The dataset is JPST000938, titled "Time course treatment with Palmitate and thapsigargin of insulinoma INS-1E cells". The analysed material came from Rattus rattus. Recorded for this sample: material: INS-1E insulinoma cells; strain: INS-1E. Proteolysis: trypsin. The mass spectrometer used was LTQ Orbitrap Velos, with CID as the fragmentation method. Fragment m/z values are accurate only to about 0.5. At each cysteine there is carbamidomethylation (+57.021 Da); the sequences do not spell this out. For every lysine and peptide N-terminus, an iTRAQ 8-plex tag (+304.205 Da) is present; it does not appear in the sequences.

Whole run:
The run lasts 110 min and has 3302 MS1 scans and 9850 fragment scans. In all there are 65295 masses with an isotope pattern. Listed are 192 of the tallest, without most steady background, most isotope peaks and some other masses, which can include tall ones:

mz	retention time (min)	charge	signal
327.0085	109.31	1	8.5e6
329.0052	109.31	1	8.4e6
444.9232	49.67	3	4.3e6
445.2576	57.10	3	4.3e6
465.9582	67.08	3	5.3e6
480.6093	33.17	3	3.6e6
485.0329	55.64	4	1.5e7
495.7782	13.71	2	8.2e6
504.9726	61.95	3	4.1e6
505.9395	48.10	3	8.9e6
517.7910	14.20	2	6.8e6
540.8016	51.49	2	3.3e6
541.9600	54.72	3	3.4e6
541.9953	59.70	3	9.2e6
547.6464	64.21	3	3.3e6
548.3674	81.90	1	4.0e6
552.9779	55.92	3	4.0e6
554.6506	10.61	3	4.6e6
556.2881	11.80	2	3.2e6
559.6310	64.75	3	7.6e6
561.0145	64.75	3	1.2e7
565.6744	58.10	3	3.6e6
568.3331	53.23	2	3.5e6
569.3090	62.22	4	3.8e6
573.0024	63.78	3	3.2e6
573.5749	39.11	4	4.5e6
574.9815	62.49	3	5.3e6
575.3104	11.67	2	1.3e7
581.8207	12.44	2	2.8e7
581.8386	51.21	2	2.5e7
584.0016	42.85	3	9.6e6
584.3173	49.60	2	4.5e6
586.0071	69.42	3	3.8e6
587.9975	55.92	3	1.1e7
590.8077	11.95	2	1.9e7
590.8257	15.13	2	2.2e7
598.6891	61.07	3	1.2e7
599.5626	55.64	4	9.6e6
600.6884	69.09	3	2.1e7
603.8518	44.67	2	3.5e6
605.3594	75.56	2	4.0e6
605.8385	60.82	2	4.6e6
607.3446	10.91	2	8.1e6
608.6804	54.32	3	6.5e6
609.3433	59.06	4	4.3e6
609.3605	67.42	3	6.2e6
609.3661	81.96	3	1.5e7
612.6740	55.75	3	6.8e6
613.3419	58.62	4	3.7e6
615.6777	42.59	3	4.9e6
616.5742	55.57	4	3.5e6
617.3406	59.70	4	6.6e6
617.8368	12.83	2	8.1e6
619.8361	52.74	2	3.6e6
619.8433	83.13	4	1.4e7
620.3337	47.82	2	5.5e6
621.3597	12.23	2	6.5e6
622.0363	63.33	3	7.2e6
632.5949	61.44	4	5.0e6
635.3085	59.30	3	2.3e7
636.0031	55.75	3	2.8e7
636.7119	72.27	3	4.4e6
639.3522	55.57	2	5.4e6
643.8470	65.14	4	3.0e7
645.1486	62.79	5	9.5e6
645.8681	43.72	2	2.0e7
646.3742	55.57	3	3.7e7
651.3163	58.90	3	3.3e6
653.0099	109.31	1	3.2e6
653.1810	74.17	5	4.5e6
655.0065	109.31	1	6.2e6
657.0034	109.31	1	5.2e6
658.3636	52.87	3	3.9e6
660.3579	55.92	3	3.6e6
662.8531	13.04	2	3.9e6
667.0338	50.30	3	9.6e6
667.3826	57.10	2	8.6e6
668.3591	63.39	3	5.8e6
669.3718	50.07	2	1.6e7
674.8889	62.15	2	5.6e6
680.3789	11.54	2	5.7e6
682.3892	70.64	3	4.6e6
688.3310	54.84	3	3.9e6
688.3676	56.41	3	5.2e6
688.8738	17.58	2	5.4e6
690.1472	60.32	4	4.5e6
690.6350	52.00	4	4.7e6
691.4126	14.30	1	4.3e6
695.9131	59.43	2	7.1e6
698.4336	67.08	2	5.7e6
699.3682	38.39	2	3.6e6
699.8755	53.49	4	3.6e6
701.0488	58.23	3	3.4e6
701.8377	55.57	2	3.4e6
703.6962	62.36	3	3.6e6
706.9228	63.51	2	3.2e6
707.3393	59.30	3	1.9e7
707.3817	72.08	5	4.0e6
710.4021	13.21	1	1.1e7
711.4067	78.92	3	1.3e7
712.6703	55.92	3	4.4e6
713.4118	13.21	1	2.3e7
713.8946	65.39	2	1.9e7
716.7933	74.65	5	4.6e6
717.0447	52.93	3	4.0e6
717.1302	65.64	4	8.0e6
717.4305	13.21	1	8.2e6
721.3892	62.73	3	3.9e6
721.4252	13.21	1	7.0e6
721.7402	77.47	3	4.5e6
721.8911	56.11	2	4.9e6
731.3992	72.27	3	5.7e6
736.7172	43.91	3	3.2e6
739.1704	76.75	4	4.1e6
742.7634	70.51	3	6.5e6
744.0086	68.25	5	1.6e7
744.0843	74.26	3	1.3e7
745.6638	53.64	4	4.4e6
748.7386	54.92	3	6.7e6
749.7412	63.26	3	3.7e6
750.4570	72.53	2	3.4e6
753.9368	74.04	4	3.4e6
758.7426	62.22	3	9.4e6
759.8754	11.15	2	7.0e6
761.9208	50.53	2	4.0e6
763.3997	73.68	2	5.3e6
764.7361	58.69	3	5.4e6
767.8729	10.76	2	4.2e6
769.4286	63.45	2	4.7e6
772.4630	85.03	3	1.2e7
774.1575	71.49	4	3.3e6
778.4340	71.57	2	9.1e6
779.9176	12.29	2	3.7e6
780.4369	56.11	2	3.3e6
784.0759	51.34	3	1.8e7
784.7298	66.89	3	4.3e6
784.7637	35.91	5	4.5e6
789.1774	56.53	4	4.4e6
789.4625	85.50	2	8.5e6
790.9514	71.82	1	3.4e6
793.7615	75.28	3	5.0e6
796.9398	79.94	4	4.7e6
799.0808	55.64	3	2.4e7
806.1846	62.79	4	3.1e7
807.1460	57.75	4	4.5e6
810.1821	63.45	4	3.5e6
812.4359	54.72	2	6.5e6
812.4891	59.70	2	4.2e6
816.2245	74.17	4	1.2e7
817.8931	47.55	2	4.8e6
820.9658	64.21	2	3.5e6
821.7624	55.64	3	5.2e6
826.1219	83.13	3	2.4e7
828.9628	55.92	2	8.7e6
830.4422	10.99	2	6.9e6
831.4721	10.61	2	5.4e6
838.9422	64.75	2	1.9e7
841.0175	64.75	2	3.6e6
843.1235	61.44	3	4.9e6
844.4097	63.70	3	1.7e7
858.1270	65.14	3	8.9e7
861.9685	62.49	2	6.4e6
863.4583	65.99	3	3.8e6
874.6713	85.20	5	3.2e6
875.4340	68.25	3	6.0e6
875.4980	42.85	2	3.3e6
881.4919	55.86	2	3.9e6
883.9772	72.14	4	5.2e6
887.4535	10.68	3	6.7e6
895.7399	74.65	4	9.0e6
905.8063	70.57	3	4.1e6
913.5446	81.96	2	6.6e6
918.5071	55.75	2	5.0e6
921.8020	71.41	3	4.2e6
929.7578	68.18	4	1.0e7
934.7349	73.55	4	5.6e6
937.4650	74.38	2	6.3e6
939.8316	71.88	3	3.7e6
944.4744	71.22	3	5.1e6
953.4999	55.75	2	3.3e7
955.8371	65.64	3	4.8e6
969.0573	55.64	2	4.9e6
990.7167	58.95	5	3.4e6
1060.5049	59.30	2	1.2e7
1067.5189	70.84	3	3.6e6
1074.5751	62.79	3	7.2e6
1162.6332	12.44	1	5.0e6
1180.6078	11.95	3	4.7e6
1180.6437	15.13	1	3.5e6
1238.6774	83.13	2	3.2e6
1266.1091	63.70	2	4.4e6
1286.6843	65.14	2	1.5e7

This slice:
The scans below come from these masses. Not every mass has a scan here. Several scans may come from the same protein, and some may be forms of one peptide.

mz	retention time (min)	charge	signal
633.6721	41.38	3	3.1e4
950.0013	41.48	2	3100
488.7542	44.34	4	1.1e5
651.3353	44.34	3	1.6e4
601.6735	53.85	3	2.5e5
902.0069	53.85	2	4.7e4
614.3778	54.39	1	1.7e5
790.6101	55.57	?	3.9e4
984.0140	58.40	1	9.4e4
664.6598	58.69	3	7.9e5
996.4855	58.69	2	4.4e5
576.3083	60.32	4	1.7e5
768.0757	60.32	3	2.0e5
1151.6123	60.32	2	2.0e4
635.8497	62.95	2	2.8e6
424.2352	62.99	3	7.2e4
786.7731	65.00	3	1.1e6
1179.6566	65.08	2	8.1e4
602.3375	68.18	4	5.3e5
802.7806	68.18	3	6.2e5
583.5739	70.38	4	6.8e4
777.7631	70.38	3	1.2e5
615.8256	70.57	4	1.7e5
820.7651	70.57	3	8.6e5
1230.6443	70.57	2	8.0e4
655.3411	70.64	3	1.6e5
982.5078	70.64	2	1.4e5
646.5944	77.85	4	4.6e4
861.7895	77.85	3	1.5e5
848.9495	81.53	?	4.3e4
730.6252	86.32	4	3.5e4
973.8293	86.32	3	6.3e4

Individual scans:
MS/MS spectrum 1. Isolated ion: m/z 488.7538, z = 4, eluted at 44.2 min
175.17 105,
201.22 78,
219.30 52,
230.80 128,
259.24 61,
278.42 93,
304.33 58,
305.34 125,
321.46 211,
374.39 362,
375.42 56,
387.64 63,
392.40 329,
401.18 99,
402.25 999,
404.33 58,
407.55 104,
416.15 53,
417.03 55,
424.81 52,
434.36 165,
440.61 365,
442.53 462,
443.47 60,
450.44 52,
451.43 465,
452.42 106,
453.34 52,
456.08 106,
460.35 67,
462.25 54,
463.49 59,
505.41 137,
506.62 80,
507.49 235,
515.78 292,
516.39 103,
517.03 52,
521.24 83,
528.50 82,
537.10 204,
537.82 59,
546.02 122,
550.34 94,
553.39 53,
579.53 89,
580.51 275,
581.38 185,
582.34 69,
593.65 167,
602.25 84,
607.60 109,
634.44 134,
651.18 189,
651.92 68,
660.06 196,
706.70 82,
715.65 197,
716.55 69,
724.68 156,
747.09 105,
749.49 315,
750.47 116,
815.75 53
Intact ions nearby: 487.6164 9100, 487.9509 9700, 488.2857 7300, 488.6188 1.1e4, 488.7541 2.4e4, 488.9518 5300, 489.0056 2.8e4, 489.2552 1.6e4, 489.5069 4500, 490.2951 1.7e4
Peaks accounted for: y1 +R at 175.17, y2 +E at 304.33, y3 +R at 460.35, y3^2 at 230.80, y6^2 +RTD at 417.03, y6^3 at 278.42, y7^3 +E at 321.46, y8^2 +E at 546.02, y9^2 +I at 602.25, y9^3 at 402.25, y10^2 +D at 660.06, y10^3 at 440.61, y11^2 +E at 724.68, y12^3 +I at 521.24, b1 +S at 392.40, b2 +I at 505.41, b3 +E at 634.44, b4 +D at 749.49, b10^2 at 747.09, b12^3 or y9-H2O^2 at 593.65, b4 iso1 at 750.47
Proposed sequence: SIEDIEERTDRER
How sure: 0.99
Source protein: Spectrin repeat containing nuclear envelope protein 1 (Syne1, A0ABK0LEP2, Rattus norvegicus)

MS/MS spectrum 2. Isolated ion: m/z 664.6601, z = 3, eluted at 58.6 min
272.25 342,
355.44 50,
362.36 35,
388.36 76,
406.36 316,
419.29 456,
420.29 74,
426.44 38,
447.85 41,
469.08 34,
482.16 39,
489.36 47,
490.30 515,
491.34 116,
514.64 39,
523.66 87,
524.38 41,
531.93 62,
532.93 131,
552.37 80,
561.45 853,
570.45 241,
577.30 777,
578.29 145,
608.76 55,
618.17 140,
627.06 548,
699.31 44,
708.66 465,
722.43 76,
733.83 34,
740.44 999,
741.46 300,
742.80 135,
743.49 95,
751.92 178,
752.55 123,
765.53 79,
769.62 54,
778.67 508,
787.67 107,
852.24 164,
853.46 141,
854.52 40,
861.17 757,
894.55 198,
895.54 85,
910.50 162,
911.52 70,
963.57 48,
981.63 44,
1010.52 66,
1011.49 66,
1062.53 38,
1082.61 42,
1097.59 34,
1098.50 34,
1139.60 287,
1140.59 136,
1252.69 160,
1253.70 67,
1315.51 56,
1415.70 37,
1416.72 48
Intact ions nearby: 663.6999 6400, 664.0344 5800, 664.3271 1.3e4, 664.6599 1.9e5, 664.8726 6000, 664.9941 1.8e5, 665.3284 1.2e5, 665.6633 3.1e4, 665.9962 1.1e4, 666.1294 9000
Peaks accounted for: y2 +PR at 272.25, y3 +M[Oxidation] at 419.29, y4 +A at 490.30, y5 +S at 577.30, y6 +Y at 740.44, y8 +GL at 910.50, y9 +T at 1011.49, y10 +S at 1098.50, b1 +T at 406.36, b4 +PDF at 765.53, b5 +E at 894.55, b6 +S at 981.63, b7 +T at 1082.61, b8 +G at 1139.60, b8^2 at 570.45, b9 +L at 1252.69, b9^2 at 627.06, b10 +Y at 1415.70, b10^2 at 708.66, b11^2 +S at 751.92, b12^2 +A at 787.67, b13^2 +M[Oxidation] at 861.17, y6-H2O at 722.43, b6-H2O at 963.57, b7-H2O^2 at 532.93, b8-H2O^2 at 561.45, b12-H2O^2 at 778.67, b13-H2O^2 at 852.24, y3 iso1 at 420.29, y4 iso1 at 491.34, y5 iso1 at 578.29, y6 iso1 at 741.46, b5 iso1 at 895.54, y8 iso1 at 911.52, b8 iso1 at 1140.59, b9 iso1 at 1253.70
Proposed sequence: TPDFESTGLYSAM[Oxidation]PR
How sure: 0.99
Source protein: Glycine amidinotransferase, mitochondrial (Gatm, P50442, Rattus norvegicus)

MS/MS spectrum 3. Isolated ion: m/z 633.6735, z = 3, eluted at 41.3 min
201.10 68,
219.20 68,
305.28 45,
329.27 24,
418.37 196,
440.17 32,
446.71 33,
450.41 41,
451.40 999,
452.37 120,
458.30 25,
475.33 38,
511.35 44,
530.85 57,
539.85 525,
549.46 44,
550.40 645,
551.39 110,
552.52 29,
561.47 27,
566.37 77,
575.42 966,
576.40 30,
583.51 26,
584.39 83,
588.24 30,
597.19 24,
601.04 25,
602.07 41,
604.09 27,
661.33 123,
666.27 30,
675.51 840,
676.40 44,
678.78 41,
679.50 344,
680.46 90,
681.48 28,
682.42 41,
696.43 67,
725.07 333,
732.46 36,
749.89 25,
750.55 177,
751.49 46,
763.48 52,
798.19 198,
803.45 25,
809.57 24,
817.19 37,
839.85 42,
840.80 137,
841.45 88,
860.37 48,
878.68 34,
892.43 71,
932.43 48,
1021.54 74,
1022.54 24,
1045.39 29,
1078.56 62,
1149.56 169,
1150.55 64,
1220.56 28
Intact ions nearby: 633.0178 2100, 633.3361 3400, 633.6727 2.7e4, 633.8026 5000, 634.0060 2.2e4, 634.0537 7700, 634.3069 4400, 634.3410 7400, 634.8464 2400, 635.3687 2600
Peaks accounted for: y1 +K at 451.40, y2 +V at 550.40, y3 +E at 679.50, y4 +A at 750.55, y6 +GA at 878.68, b1 +L at 418.37, b2 +G at 475.33, b4 +CQ at 763.48, b5 +E at 892.43, b6 +E at 1021.54, b6^2 at 511.35, b7 +G at 1078.56, b7^2 at 539.85, b8 +A at 1149.56, b8^2 at 575.42, b9 +A at 1220.56, b10^2 +E at 675.51, b11^2 +V at 725.07, b7-H2O^2 at 530.85, b8-H2O^2 at 566.37, y1 iso1 at 452.37, y2 iso1 at 551.39, y3 iso1 at 680.46, y4 iso1 at 751.49, b6 iso1 at 1022.54, b8 iso1 at 1150.55
Proposed sequence: LGCQEEGAAEVK
How sure: 0.99
Source protein: G protein-coupled receptor kinase 5 (Grk5, Q62833, Rattus norvegicus)

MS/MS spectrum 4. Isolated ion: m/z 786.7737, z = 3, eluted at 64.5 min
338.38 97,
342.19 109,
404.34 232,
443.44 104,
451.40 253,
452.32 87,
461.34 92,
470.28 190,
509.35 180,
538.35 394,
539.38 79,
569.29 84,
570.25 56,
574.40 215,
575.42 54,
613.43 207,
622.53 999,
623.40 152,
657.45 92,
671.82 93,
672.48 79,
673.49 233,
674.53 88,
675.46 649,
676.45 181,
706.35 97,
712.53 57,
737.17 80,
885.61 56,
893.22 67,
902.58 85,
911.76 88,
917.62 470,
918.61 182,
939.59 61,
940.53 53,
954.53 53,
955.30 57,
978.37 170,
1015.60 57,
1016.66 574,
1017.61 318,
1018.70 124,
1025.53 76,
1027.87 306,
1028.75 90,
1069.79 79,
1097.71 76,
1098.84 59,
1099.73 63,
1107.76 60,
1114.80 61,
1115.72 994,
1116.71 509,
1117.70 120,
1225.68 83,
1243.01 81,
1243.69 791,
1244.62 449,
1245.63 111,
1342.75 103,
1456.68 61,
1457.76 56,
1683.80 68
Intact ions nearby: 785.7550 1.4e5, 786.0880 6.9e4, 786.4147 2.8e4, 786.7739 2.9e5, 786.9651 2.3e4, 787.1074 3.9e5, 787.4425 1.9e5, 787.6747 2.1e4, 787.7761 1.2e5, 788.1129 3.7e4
Peaks accounted for: y1 +K at 451.40, y2 +S at 538.35, y3 +H at 675.46, y3^2 at 338.38, y5 +QV at 902.58, y6 +D at 1017.61, y8 +PE at 1243.69, y8^2 at 622.53, y9 +V at 1342.75, y13^2 at 893.22, y15^2 +GL at 978.37, b1 +V at 404.34, b2 +G at 461.34, b3 +L at 574.40, b4 +V at 673.49, b6 +DE at 917.62, b7 +V at 1016.66, b8 +V at 1115.72, b11 +PED at 1456.68, b15^2 at 954.53, y3-H2O at 657.45, y5-NH3 at 885.61, y8-H2O at 1225.68, y8-H2O^2 at 613.43, y10-H2O^2 at 712.53, b2-H2O at 443.44, b8-H2O at 1097.71, y9^2 or b10^2 at 671.82, y1 iso1 at 452.32, y2 iso1 at 539.38, b3 iso1 at 575.42, b4 iso1 at 674.53, y3 iso1 at 676.45, b6 iso1 at 918.61, y6 iso1 at 1018.70, b8-H2O iso1 at 1098.84, b8 iso1 at 1116.71, y8 iso1 at 1244.62, b11 iso1 at 1457.76
Proposed sequence: VGLVDEVVPEDQVHSK
How sure: 0.99
Source protein: Enoyl-CoA delta isomerase 1, mitochondrial (Eci1, P23965, Rattus norvegicus)

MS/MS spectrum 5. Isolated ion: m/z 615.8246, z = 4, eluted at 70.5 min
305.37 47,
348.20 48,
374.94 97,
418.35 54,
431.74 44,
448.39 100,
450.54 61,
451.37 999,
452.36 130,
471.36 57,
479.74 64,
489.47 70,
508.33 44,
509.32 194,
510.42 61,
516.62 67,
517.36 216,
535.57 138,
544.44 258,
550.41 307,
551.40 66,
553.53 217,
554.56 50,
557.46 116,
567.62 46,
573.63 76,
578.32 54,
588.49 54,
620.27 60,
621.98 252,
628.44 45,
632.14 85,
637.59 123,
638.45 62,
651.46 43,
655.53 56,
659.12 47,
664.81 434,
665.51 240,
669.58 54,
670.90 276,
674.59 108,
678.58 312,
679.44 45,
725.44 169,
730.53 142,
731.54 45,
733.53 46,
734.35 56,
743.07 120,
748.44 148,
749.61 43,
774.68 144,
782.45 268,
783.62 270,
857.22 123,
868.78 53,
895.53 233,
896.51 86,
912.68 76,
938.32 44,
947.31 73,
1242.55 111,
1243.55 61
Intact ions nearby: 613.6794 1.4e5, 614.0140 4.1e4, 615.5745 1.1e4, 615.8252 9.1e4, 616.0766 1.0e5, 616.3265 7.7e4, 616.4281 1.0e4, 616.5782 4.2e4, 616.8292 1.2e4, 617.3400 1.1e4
Peaks accounted for: y1 +K at 451.37, y2 +V at 550.41, y3 +T at 651.46, y4 +P at 748.44, y4^2 at 374.94, y7^2 +ENN at 553.53, y9^2 +EI at 674.59, y10^2 +W[Dioxidation] at 783.62, b2 +GF at 509.32, b4 +SE at 725.44, b5 +G at 782.45, b6 +L at 895.53, b6^2 at 448.39, b7^2 +W[Dioxidation] at 557.46, b8 +E at 1242.55, b8^2 at 621.98, b9^2 +I at 678.58, b10^2 +E at 743.07, b12^2 +NN at 857.22, y4-H2O at 730.53, y9-H2O^2 at 665.51, b3-H2O at 578.32, y1 iso1 at 452.36, b2 iso1 at 510.42, y2 iso1 at 551.40, y4 iso1 at 749.61, b6 iso1 at 896.51, b8 iso1 at 1243.55
Proposed sequence: GFSEGLW[Dioxidation]EIENNPTVK
How sure: 0.90
Source protein: Hepatoma-derived growth factor (Hdgf, Q8VHK7, Rattus norvegicus)

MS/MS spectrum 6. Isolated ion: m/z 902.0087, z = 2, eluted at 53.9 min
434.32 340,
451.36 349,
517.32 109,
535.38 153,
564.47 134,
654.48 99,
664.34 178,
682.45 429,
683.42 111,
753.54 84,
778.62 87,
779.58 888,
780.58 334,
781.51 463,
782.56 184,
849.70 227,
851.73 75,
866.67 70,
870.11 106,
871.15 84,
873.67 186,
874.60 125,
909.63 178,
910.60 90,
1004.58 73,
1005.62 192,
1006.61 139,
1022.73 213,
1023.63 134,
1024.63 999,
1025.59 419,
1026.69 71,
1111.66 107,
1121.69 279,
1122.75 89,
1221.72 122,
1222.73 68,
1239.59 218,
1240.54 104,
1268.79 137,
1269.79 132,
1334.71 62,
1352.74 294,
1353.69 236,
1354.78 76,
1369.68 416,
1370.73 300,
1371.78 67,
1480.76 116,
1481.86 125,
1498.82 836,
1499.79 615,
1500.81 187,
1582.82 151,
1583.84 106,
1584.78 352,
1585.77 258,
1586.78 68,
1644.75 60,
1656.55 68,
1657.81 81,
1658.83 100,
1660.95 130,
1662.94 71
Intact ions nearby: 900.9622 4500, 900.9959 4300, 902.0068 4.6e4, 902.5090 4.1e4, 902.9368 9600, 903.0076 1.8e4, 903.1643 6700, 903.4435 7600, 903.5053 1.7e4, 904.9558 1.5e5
Peaks accounted for: y1 +K at 451.36, y2 +L at 564.47, y4 +SQ at 779.58, y6 +QD at 1022.73, y7 +V at 1121.69, y8 +F at 1268.79, y9 +T at 1369.68, b1 +E at 434.32, b2 +T at 535.38, b3 +F at 682.45, b4 +V at 781.51, b5 +Q at 909.63, b6 +D at 1024.63, b7 +S at 1111.66, b8 +Q at 1239.59, b9 +L at 1352.74, y6-H2O at 1004.58, y6-NH3 at 1005.62, b2-H2O at 517.32, b3-H2O at 664.34, b8-H2O at 1221.72, b9-H2O at 1334.71, a3 at 654.48, a4 at 753.54, b3 iso1 at 683.42, y4 iso1 at 780.58, b4 iso1 at 782.56, b5 iso1 at 910.60, y6 iso1 at 1023.63, b6 iso1 at 1025.59, y7 iso1 at 1122.75, b8 iso1 at 1240.54, y8 iso1 at 1269.79, b9 iso1 at 1353.69, y9 iso1 at 1370.73
Proposed sequence: ETFVQDSQLK
How sure: 0.99
Source protein: G-2 and S-phase expressed 1 (Gtse1, A0A8I6GJ39, Rattus norvegicus)

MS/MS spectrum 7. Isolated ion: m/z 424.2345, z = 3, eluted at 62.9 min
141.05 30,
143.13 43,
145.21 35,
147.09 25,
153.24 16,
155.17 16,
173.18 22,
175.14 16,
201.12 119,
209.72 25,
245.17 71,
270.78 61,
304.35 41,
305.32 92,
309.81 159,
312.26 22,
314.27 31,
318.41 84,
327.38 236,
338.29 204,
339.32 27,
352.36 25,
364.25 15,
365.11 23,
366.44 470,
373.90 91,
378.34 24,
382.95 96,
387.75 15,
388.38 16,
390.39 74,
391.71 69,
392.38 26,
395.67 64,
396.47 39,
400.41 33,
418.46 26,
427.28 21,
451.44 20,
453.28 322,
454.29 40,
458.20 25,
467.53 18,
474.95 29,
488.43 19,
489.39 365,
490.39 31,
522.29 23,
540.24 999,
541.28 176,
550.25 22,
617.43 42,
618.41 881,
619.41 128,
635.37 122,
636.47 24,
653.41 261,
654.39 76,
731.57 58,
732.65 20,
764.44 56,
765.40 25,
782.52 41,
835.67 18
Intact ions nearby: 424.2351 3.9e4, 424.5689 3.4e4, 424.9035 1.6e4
Peaks accounted for: y1 +R at 175.14, y2 +Y at 338.29, y3 +D at 453.28, y4 +S at 540.24, y4^2 at 270.78, y5 +L at 653.41, y5^2 at 327.38, y6 +E at 782.52, y6^2 at 391.71, y7^2 +A at 427.28, b2 +LA at 489.39, b3 +E at 618.41, b3^2 at 309.81, b4 +L at 731.57, b4^2 at 366.44, y4-H2O at 522.29, y5-H2O at 635.37, y5-H2O^2 at 318.41, y6-H2O at 764.44, y6-H2O^2 at 382.95, a1 at 390.39, y3 iso1 at 454.29, b2 iso1 at 490.39, y4 iso1 at 541.28, b3 iso1 at 619.41, y5-H2O iso1 at 636.47, y5 iso1 at 654.39, b4 iso1 at 732.65
Proposed sequence: LAELSDYR
How sure: 0.99
Source protein: RNA-binding protein 14 (Rbm14, M0R9Q1, Rattus norvegicus)

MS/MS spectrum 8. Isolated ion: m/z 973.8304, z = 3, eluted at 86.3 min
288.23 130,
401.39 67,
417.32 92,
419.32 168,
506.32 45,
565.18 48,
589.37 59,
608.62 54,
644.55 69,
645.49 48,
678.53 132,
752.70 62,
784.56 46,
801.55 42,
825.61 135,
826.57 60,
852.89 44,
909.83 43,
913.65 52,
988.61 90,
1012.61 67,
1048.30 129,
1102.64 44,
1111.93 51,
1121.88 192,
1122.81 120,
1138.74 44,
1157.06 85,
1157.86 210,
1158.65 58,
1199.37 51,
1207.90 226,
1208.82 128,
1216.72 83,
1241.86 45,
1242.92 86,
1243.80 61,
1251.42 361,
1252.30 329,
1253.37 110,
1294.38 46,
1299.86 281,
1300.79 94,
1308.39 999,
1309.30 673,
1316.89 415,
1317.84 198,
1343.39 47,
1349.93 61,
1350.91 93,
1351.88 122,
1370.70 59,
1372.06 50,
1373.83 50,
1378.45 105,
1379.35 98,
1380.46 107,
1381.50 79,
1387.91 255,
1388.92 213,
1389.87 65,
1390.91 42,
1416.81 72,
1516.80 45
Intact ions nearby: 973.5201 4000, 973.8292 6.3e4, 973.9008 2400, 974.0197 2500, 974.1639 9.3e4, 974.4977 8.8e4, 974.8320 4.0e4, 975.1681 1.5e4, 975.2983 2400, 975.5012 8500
Peaks accounted for: y2 +LR at 288.23, y3 +E at 417.32, y6 +RVE at 801.55, y6^2 at 401.39, y9^2 +VVE at 565.18, y12^2 +VFE at 752.70, y14^2 +AE at 852.89, y15^2 +N at 909.83, y17^2 +YN at 1048.30, y18^2 +F at 1121.88, y19^2 +A at 1157.06, y20^2 +T at 1207.90, y21^2 +S at 1251.42, b1 +N at 419.32, b2 +S at 506.32, b4 +TA at 678.53, b5 +F at 825.61, b6 +Y at 988.61, b7 +N at 1102.64, b8 +N at 1216.72, b10 +AE at 1416.81, b20^2 at 1316.89, y6-NH3 at 784.56, y7-NH3 at 913.65, y8-NH3 at 1012.61, y11-NH3 at 1387.91, b3-H2O at 589.37, b5 iso1 at 826.57, y11-NH3 iso1 at 1388.92
Proposed sequence: NSTAFYNNAEVFEVVERVEELR
How sure: 0.99
Source protein: Helicase with zinc finger (Helz, A0A8I6AMR5, Rattus norvegicus)

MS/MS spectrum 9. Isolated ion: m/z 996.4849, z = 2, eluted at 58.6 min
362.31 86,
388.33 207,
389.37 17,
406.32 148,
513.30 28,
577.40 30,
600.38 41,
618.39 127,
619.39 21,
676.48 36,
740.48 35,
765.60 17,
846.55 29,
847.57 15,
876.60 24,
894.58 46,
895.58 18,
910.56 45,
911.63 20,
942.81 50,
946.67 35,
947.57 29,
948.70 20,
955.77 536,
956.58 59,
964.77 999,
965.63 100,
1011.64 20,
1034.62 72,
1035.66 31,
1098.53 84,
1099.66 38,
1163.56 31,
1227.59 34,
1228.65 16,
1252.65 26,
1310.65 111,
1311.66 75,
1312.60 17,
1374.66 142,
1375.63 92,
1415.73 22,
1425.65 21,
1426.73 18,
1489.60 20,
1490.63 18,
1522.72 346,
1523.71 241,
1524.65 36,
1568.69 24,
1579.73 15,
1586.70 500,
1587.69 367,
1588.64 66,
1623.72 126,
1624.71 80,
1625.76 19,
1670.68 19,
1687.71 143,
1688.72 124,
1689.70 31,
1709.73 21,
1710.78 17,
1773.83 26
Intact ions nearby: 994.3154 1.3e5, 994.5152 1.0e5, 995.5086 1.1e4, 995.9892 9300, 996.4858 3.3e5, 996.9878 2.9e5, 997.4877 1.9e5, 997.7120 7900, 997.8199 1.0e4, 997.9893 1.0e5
Same neutral mass as scan 2, at another charge and at about the same time. Recurring here: scan 2's b5, b9, b10, y5, y6, y8, y9 and y10.
Peaks accounted for: y5 at 577.40, y6 +Y at 740.48, y8 +GL at 910.56, y9 +T at 1011.64, y10 +S at 1098.53, y11 +E at 1227.59, y12 +F at 1374.66, y13 +D at 1489.60, y14 +P at 1586.70, b1 +T at 406.32, b3 +PD at 618.39, b5 +FE at 894.58, b9 at 1252.65, b10 +Y at 1415.73, y14-H2O at 1568.69, b3-H2O at 600.38, b5-H2O at 876.60, b3 iso1 at 619.39, b5 iso1 at 895.58, y8 iso1 at 911.63, y10 iso1 at 1099.66, y11 iso1 at 1228.65, y12 iso1 at 1375.63, y13 iso1 at 1490.63, y14 iso1 at 1587.69
Proposed sequence: TPDFESTGLYSAM[Oxidation]PR
How sure: 0.99
Source protein: Glycine amidinotransferase, mitochondrial (Gatm, P50442, Rattus norvegicus)

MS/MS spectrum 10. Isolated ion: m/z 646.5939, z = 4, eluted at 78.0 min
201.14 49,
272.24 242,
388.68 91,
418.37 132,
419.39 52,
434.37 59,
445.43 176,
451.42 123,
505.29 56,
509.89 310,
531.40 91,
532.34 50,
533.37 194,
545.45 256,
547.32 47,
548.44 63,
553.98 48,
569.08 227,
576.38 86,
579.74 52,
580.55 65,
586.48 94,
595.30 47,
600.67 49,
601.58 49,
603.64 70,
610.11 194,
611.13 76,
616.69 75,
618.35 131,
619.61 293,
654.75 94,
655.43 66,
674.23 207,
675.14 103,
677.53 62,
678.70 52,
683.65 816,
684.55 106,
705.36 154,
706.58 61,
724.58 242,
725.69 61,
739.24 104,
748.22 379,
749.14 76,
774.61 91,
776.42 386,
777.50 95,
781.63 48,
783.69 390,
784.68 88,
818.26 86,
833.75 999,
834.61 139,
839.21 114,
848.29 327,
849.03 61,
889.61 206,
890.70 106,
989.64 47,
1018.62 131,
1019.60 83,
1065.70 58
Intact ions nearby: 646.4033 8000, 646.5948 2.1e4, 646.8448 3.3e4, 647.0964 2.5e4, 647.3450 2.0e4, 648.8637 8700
Peaks accounted for: y9 at 1065.70, y9^2 at 533.37, y10^2 +A at 569.08, y11^2 +T at 619.61, y12^2 +A at 654.75, y13^2 +G at 683.65, y14^2 +E at 748.22, y15^2 +A at 783.69, y16^2 +E at 848.29, b1 +E at 434.37, b2 +A at 505.29, b3 +A at 576.38, b4 +E at 705.36, b5 +A at 776.42, b6 +I at 889.61, b7 +E at 1018.62, b7^2 at 509.89, b12^2 at 724.58, y15-H2O^2 at 774.61, a3 at 548.44, b5 iso1 at 777.50, b6 iso1 at 890.70, b7 iso1 at 1019.60
Proposed sequence: EAAEAIEAEGATAPLTELLHSR
How sure: 0.99
Source protein: Catenin beta-1 (Ctnnb1, Q9WU82, Rattus norvegicus)

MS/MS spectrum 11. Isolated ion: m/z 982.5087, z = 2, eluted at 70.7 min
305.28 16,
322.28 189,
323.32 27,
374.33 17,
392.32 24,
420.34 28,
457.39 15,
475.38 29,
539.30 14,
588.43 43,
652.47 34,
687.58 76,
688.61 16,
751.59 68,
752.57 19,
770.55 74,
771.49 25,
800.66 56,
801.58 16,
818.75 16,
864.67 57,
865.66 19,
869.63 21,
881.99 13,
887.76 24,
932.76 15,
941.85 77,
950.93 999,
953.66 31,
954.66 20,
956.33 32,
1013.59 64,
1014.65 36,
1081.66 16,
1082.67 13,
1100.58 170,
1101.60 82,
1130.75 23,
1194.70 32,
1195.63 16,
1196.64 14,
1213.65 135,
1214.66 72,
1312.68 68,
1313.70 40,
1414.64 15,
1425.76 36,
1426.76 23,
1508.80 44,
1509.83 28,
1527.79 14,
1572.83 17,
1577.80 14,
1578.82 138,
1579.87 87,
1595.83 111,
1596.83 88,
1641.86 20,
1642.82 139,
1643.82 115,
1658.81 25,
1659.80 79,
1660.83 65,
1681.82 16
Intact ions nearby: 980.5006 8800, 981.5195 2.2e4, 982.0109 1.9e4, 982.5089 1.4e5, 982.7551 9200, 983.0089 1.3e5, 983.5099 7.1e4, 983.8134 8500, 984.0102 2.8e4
Peaks accounted for: y2 +FR at 322.28, y6 at 770.55, y8 +GE at 956.33, y9 +G at 1013.59, y10 +S at 1100.58, y11 +I at 1213.65, y12 +V at 1312.68, y13 +L at 1425.76, b1 +S at 392.32, b3 +M[Oxidation]L at 652.47, b4 +V at 751.59, b5 +I at 864.67, b9 at 1194.70, b13 at 1642.82, y3-NH3 at 420.34, y6 iso1 at 771.49, b5 iso1 at 865.66, y9 iso1 at 1014.65, y10 iso1 at 1101.60, y11 iso1 at 1214.66, y12 iso1 at 1313.70, y13 iso1 at 1426.76, b13 iso1 at 1643.82
Proposed sequence: SM[Oxidation]LVISGGEGYIDFR
How sure: 0.99
Source protein: C-Jun-amino-terminal kinase-interacting protein 4 (Spag9, A0A0G2K6E8, Rattus norvegicus)

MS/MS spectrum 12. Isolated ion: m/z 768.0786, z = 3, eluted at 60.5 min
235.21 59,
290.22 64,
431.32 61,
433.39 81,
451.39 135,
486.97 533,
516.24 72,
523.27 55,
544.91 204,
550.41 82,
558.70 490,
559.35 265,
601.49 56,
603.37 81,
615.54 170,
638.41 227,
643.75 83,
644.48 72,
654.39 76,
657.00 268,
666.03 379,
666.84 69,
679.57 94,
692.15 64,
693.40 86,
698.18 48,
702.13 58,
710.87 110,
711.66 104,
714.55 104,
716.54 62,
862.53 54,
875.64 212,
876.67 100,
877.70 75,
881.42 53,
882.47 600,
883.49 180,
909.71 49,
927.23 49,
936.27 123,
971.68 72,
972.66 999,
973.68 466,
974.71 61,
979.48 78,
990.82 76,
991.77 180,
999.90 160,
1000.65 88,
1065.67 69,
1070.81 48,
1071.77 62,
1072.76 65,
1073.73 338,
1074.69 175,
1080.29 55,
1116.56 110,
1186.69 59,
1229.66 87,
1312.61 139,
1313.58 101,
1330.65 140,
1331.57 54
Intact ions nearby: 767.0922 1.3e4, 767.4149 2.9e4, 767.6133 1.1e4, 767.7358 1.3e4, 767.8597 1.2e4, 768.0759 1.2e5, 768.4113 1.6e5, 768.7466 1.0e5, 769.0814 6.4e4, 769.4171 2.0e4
Peaks accounted for: y1 +K at 451.39, y2 +V at 550.41, y3 +E at 679.57, y5 +PV at 875.64, y6 +P at 972.66, y6^2 at 486.97, y7 +T at 1073.73, y8 +I at 1186.69, y10^2 +PH at 710.87, b1 +W[Dioxidation] at 523.27, b2 +D at 638.41, b4 +DE at 882.47, b5 +P at 979.48, b6 +H at 1116.56, b6^2 at 558.70, b7 +I at 1229.66, b7^2 at 615.54, b8 +T at 1330.65, b8^2 at 666.03, b9^2 +P at 714.55, y1-H2O at 433.39, y10-H2O^2 at 702.13, b8-H2O^2 at 657.00, y5 iso1 at 876.67, b4 iso1 at 883.49, y6 iso1 at 973.68, y7 iso1 at 1074.69, b8 iso1 at 1331.57
Proposed sequence: W[Dioxidation]DDEPHITPPVEVK
How sure: 0.90
Source protein: Zinc finger protein 638 (Zfp638, A0ABK0LYF2, Rattus norvegicus)

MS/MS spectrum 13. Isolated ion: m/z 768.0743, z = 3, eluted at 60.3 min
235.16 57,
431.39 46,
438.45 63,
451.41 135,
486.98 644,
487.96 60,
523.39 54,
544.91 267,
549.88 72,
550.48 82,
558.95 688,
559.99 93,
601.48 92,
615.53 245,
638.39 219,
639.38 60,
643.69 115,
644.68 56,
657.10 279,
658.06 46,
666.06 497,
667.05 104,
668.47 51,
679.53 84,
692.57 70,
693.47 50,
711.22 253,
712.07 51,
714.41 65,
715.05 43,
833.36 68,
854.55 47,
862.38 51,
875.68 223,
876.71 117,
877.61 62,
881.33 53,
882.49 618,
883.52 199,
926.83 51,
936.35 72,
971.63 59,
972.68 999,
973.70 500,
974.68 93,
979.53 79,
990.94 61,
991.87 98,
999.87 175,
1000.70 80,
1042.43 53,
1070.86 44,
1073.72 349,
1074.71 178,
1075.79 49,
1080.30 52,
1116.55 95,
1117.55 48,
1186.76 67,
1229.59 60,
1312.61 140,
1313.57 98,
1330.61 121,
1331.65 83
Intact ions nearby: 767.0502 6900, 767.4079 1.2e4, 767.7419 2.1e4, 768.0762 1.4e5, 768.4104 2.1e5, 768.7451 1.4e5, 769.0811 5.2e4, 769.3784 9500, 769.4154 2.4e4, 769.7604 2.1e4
Same precursor as scan 12 and at about the same time. Shared peaks include that scan's y2, y3, y5, y6, y6^2, y7, y8 and y10^2.
Peaks accounted for: y1 +K at 451.41, y2 +V at 550.48, y3 +E at 679.53, y5 +PV at 875.68, y5^2 at 438.45, y6 +P at 972.68, y6^2 at 486.98, y7 +T at 1073.72, y8 +I at 1186.76, y10^2 +PH at 711.22, b1 +W[Dioxidation] at 523.39, b2 +D at 638.39, b4 +DE at 882.49, b5 +P at 979.53, b6 +H at 1116.55, b6^2 at 558.95, b7 +I at 1229.59, b7^2 at 615.53, b8 +T at 1330.61, b8^2 at 666.06, b9^2 +P at 714.41, b8-H2O at 1312.61, b8-H2O^2 at 657.10, b2 iso1 at 639.38, y5 iso1 at 876.71, b4 iso1 at 883.52, y6 iso1 at 973.70, y7 iso1 at 1074.71, b6 iso1 at 1117.55, b8-H2O iso1 at 1313.57, b8 iso1 at 1331.65
Proposed sequence: W[Dioxidation]DDEPHITPPVEVK
How sure: 0.90
Source protein: Zinc finger protein 638 (Zfp638, A0ABK0LYF2, Rattus norvegicus)

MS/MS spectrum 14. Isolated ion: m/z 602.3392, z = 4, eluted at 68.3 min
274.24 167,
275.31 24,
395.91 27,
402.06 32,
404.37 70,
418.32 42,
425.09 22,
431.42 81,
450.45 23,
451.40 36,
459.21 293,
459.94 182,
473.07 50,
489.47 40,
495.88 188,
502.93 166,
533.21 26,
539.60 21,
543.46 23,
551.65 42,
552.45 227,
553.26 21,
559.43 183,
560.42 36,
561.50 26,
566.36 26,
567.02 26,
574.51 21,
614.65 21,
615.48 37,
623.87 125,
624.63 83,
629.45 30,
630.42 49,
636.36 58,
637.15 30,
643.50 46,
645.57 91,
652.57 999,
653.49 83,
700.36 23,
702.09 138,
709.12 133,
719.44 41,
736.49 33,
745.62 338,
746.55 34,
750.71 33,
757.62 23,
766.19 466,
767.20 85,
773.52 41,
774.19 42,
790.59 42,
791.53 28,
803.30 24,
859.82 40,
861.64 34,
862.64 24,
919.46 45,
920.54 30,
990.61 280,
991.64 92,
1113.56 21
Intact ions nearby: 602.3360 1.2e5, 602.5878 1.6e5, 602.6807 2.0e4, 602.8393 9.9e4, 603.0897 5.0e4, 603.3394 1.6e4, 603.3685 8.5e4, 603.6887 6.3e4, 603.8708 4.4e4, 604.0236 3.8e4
Peaks accounted for: y1 +K at 451.40, y2 +T at 552.45, y5^2 +DIH at 459.21, y6^2 +S at 502.93, y7^2 +I at 559.43, y8^2 +E at 623.87, y9^2 +G at 652.57, y10^2 +L at 709.12, b1 +V at 404.37, b4 +SLD at 719.44, b5 +A at 790.59, b6 +A at 861.64, b6^2 at 431.42, b7 +E at 990.61, b7^2 at 495.88, b10^2 +LGE at 645.57, b11^2 +I at 702.09, b12^2 +S at 745.62, y2 iso1 at 553.26, b6 iso1 at 862.64, b7 iso1 at 991.64
Proposed sequence: VSLDAAELGEISDIHTK
How sure: 0.99
Source protein: Serine/threonine-protein kinase TBK1 (Tbk1, D4A7D3, Rattus norvegicus)

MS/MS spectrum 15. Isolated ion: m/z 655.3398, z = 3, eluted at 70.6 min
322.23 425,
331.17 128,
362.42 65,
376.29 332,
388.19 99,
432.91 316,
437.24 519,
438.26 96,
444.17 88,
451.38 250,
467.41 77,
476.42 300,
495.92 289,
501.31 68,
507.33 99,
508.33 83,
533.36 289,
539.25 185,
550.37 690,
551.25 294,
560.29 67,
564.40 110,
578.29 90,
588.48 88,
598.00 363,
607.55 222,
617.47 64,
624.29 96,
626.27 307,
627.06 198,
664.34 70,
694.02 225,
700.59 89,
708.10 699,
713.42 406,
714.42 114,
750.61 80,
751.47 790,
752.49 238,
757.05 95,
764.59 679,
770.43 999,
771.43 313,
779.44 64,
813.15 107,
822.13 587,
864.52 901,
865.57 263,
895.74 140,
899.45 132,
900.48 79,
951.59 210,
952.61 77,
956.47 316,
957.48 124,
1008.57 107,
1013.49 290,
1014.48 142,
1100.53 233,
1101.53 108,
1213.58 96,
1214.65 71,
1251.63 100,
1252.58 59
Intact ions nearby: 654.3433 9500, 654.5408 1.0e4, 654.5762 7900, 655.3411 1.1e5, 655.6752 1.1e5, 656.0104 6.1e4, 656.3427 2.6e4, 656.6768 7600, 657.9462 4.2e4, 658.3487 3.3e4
The same neutral mass as scan 11, at another charge and at about the same time. Recurring here: scan 11's b4, b5, y2, y6, y8, y9, y10 and y11.
Peaks accounted for: y2 +FR at 322.23, y3 +D at 437.24, y4 +I at 550.37, y5 +Y at 713.42, y6 +G at 770.43, y7 +E at 899.45, y8 +G at 956.47, y9 +G at 1013.49, y9^2 at 507.33, y10 +S at 1100.53, y11 +I at 1213.58, y11^2 at 607.55, b2 +SM[Oxidation] at 539.25, b4 +LV at 751.47, b5 +I at 864.52, b5^2 at 432.91, b6 +S at 951.59, b6^2 at 476.42, b7 +G at 1008.57, b9^2 +GE at 598.00, b10 +G at 1251.63, b10^2 at 626.27, b11^2 +Y at 708.10, b12^2 +I at 764.59, b13^2 +D at 822.13, b14^2 +F at 895.74, b7-H2O^2 at 495.92, b10-H2O^2 at 617.47, b13-H2O^2 at 813.15, b8^2 or y4-NH3 at 533.36, y3 iso1 at 438.26, y4 iso1 at 551.25, y5 iso1 at 714.42, b4 iso1 at 752.49, y6 iso1 at 771.43, b5 iso1 at 865.57, y7 iso1 at 900.48, b6 iso1 at 952.61, y8 iso1 at 957.48, y9 iso1 at 1014.48, y10 iso1 at 1101.53, y11 iso1 at 1214.65, b10 iso1 at 1252.58
Proposed sequence: SM[Oxidation]LVISGGEGYIDFR
How sure: 0.99
Source protein: C-Jun-amino-terminal kinase-interacting protein 4 (Spag9, A0A0G2K6E8, Rattus norvegicus)

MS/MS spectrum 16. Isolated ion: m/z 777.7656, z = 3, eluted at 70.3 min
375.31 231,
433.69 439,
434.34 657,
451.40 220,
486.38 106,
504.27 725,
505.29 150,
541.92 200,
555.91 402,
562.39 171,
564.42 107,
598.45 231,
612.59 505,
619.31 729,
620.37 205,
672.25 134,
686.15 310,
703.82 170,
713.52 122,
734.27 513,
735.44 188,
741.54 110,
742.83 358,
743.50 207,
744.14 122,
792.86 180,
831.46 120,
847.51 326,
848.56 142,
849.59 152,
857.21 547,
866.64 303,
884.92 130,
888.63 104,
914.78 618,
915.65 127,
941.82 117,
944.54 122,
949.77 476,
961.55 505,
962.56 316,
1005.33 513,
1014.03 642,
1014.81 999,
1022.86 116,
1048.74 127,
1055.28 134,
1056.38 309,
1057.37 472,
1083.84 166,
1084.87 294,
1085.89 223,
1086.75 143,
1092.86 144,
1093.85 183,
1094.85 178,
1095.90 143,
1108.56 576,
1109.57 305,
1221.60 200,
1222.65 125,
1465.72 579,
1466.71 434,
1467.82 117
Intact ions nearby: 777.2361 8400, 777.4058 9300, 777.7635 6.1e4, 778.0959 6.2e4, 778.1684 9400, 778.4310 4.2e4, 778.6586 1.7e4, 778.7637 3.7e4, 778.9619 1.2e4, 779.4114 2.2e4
Peaks accounted for: y3 +SIR at 375.31, y4 +E at 504.27, y5 +D at 619.31, y6 +D at 734.27, y7 +L at 847.51, y8 +N at 961.55, y9 +F at 1108.56, y10 +L at 1221.60, y12 +PF at 1465.72, y13^2 +K at 949.77, b1 +E at 434.34, b2 +K at 866.64, b4^2 +PF at 555.91, b5^2 +L at 612.59, b6^2 +F at 686.15, b7^2 +N at 742.83, b9^2 +LD at 857.21, b10^2 +D at 914.78, b12^2 +ES at 1022.86, y4-H2O at 486.38, b2-NH3 at 849.59, y4 iso1 at 505.29, y5 iso1 at 620.37, y6 iso1 at 735.44, y8 iso1 at 962.56, y9 iso1 at 1109.57, y10 iso1 at 1222.65, y12 iso1 at 1466.71
Proposed sequence: EKPFLFNLDDESIR
How sure: 0.99
Source protein: RCG43087, isoform CRA_a (Plekha2, A6IW22, Rattus norvegicus)

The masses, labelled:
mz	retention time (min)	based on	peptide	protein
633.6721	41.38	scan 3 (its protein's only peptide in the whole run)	LGCQEEGAAEVK	Grk5 (rests on one peptide)
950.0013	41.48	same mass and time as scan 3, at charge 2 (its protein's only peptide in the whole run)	LGCQEEGAAEVK	Grk5 (rests on one peptide)
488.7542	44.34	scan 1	SIEDIEERTDRER	Syne1
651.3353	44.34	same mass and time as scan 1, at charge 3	SIEDIEERTDRER	Syne1
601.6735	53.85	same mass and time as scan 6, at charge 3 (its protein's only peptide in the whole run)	ETFVQDSQLK	Gtse1 (rests on one peptide)
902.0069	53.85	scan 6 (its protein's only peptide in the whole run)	ETFVQDSQLK	Gtse1 (rests on one peptide)
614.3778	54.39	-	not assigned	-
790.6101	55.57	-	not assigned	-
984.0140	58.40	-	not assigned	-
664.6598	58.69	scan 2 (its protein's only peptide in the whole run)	TPDFESTGLYSAM[Oxidation]PR	Gatm (rests on one peptide)
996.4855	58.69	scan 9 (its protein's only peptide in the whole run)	TPDFESTGLYSAM[Oxidation]PR	Gatm (rests on one peptide)
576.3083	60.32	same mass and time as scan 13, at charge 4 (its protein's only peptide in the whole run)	W[Dioxidation]DDEPHITPPVEVK	Zfp638 (rests on one peptide)
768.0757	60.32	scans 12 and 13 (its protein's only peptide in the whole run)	W[Dioxidation]DDEPHITPPVEVK	Zfp638 (rests on one peptide)
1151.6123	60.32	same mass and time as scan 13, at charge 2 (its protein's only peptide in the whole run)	W[Dioxidation]DDEPHITPPVEVK	Zfp638 (rests on one peptide)
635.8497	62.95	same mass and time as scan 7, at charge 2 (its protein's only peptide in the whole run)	LAELSDYR	Rbm14 (rests on one peptide)
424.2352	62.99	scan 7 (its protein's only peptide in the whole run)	LAELSDYR	Rbm14 (rests on one peptide)
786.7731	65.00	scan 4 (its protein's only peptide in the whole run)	VGLVDEVVPEDQVHSK	Eci1 (rests on one peptide)
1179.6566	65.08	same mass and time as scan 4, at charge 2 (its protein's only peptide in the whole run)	VGLVDEVVPEDQVHSK	Eci1 (rests on one peptide)
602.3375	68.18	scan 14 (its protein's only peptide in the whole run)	VSLDAAELGEISDIHTK	Tbk1 (rests on one peptide)
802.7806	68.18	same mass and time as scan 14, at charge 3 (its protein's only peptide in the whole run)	VSLDAAELGEISDIHTK	Tbk1 (rests on one peptide)
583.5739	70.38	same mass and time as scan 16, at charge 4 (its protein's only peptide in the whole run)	EKPFLFNLDDESIR	Plekha2 (rests on one peptide)
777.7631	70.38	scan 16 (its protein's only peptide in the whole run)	EKPFLFNLDDESIR	Plekha2 (rests on one peptide)
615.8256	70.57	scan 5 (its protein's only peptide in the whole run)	GFSEGLW[Dioxidation]EIENNPTVK	Hdgf (rests on one peptide)
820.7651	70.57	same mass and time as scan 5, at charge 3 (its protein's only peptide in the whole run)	GFSEGLW[Dioxidation]EIENNPTVK	Hdgf (rests on one peptide)
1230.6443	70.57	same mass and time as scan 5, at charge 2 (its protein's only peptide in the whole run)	GFSEGLW[Dioxidation]EIENNPTVK	Hdgf (rests on one peptide)
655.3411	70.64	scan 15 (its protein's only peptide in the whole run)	SM[Oxidation]LVISGGEGYIDFR	Spag9 (rests on one peptide)
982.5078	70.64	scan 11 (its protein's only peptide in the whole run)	SM[Oxidation]LVISGGEGYIDFR	Spag9 (rests on one peptide)
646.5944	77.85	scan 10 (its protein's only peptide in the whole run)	EAAEAIEAEGATAPLTELLHSR	Ctnnb1 (rests on one peptide)
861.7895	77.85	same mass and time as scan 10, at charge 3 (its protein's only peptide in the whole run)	EAAEAIEAEGATAPLTELLHSR	Ctnnb1 (rests on one peptide)
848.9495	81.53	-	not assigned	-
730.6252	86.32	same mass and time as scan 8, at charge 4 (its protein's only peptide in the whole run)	NSTAFYNNAEVFEVVERVEELR	Helz (rests on one peptide)
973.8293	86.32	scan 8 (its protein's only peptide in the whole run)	NSTAFYNNAEVFEVVERVEELR	Helz (rests on one peptide)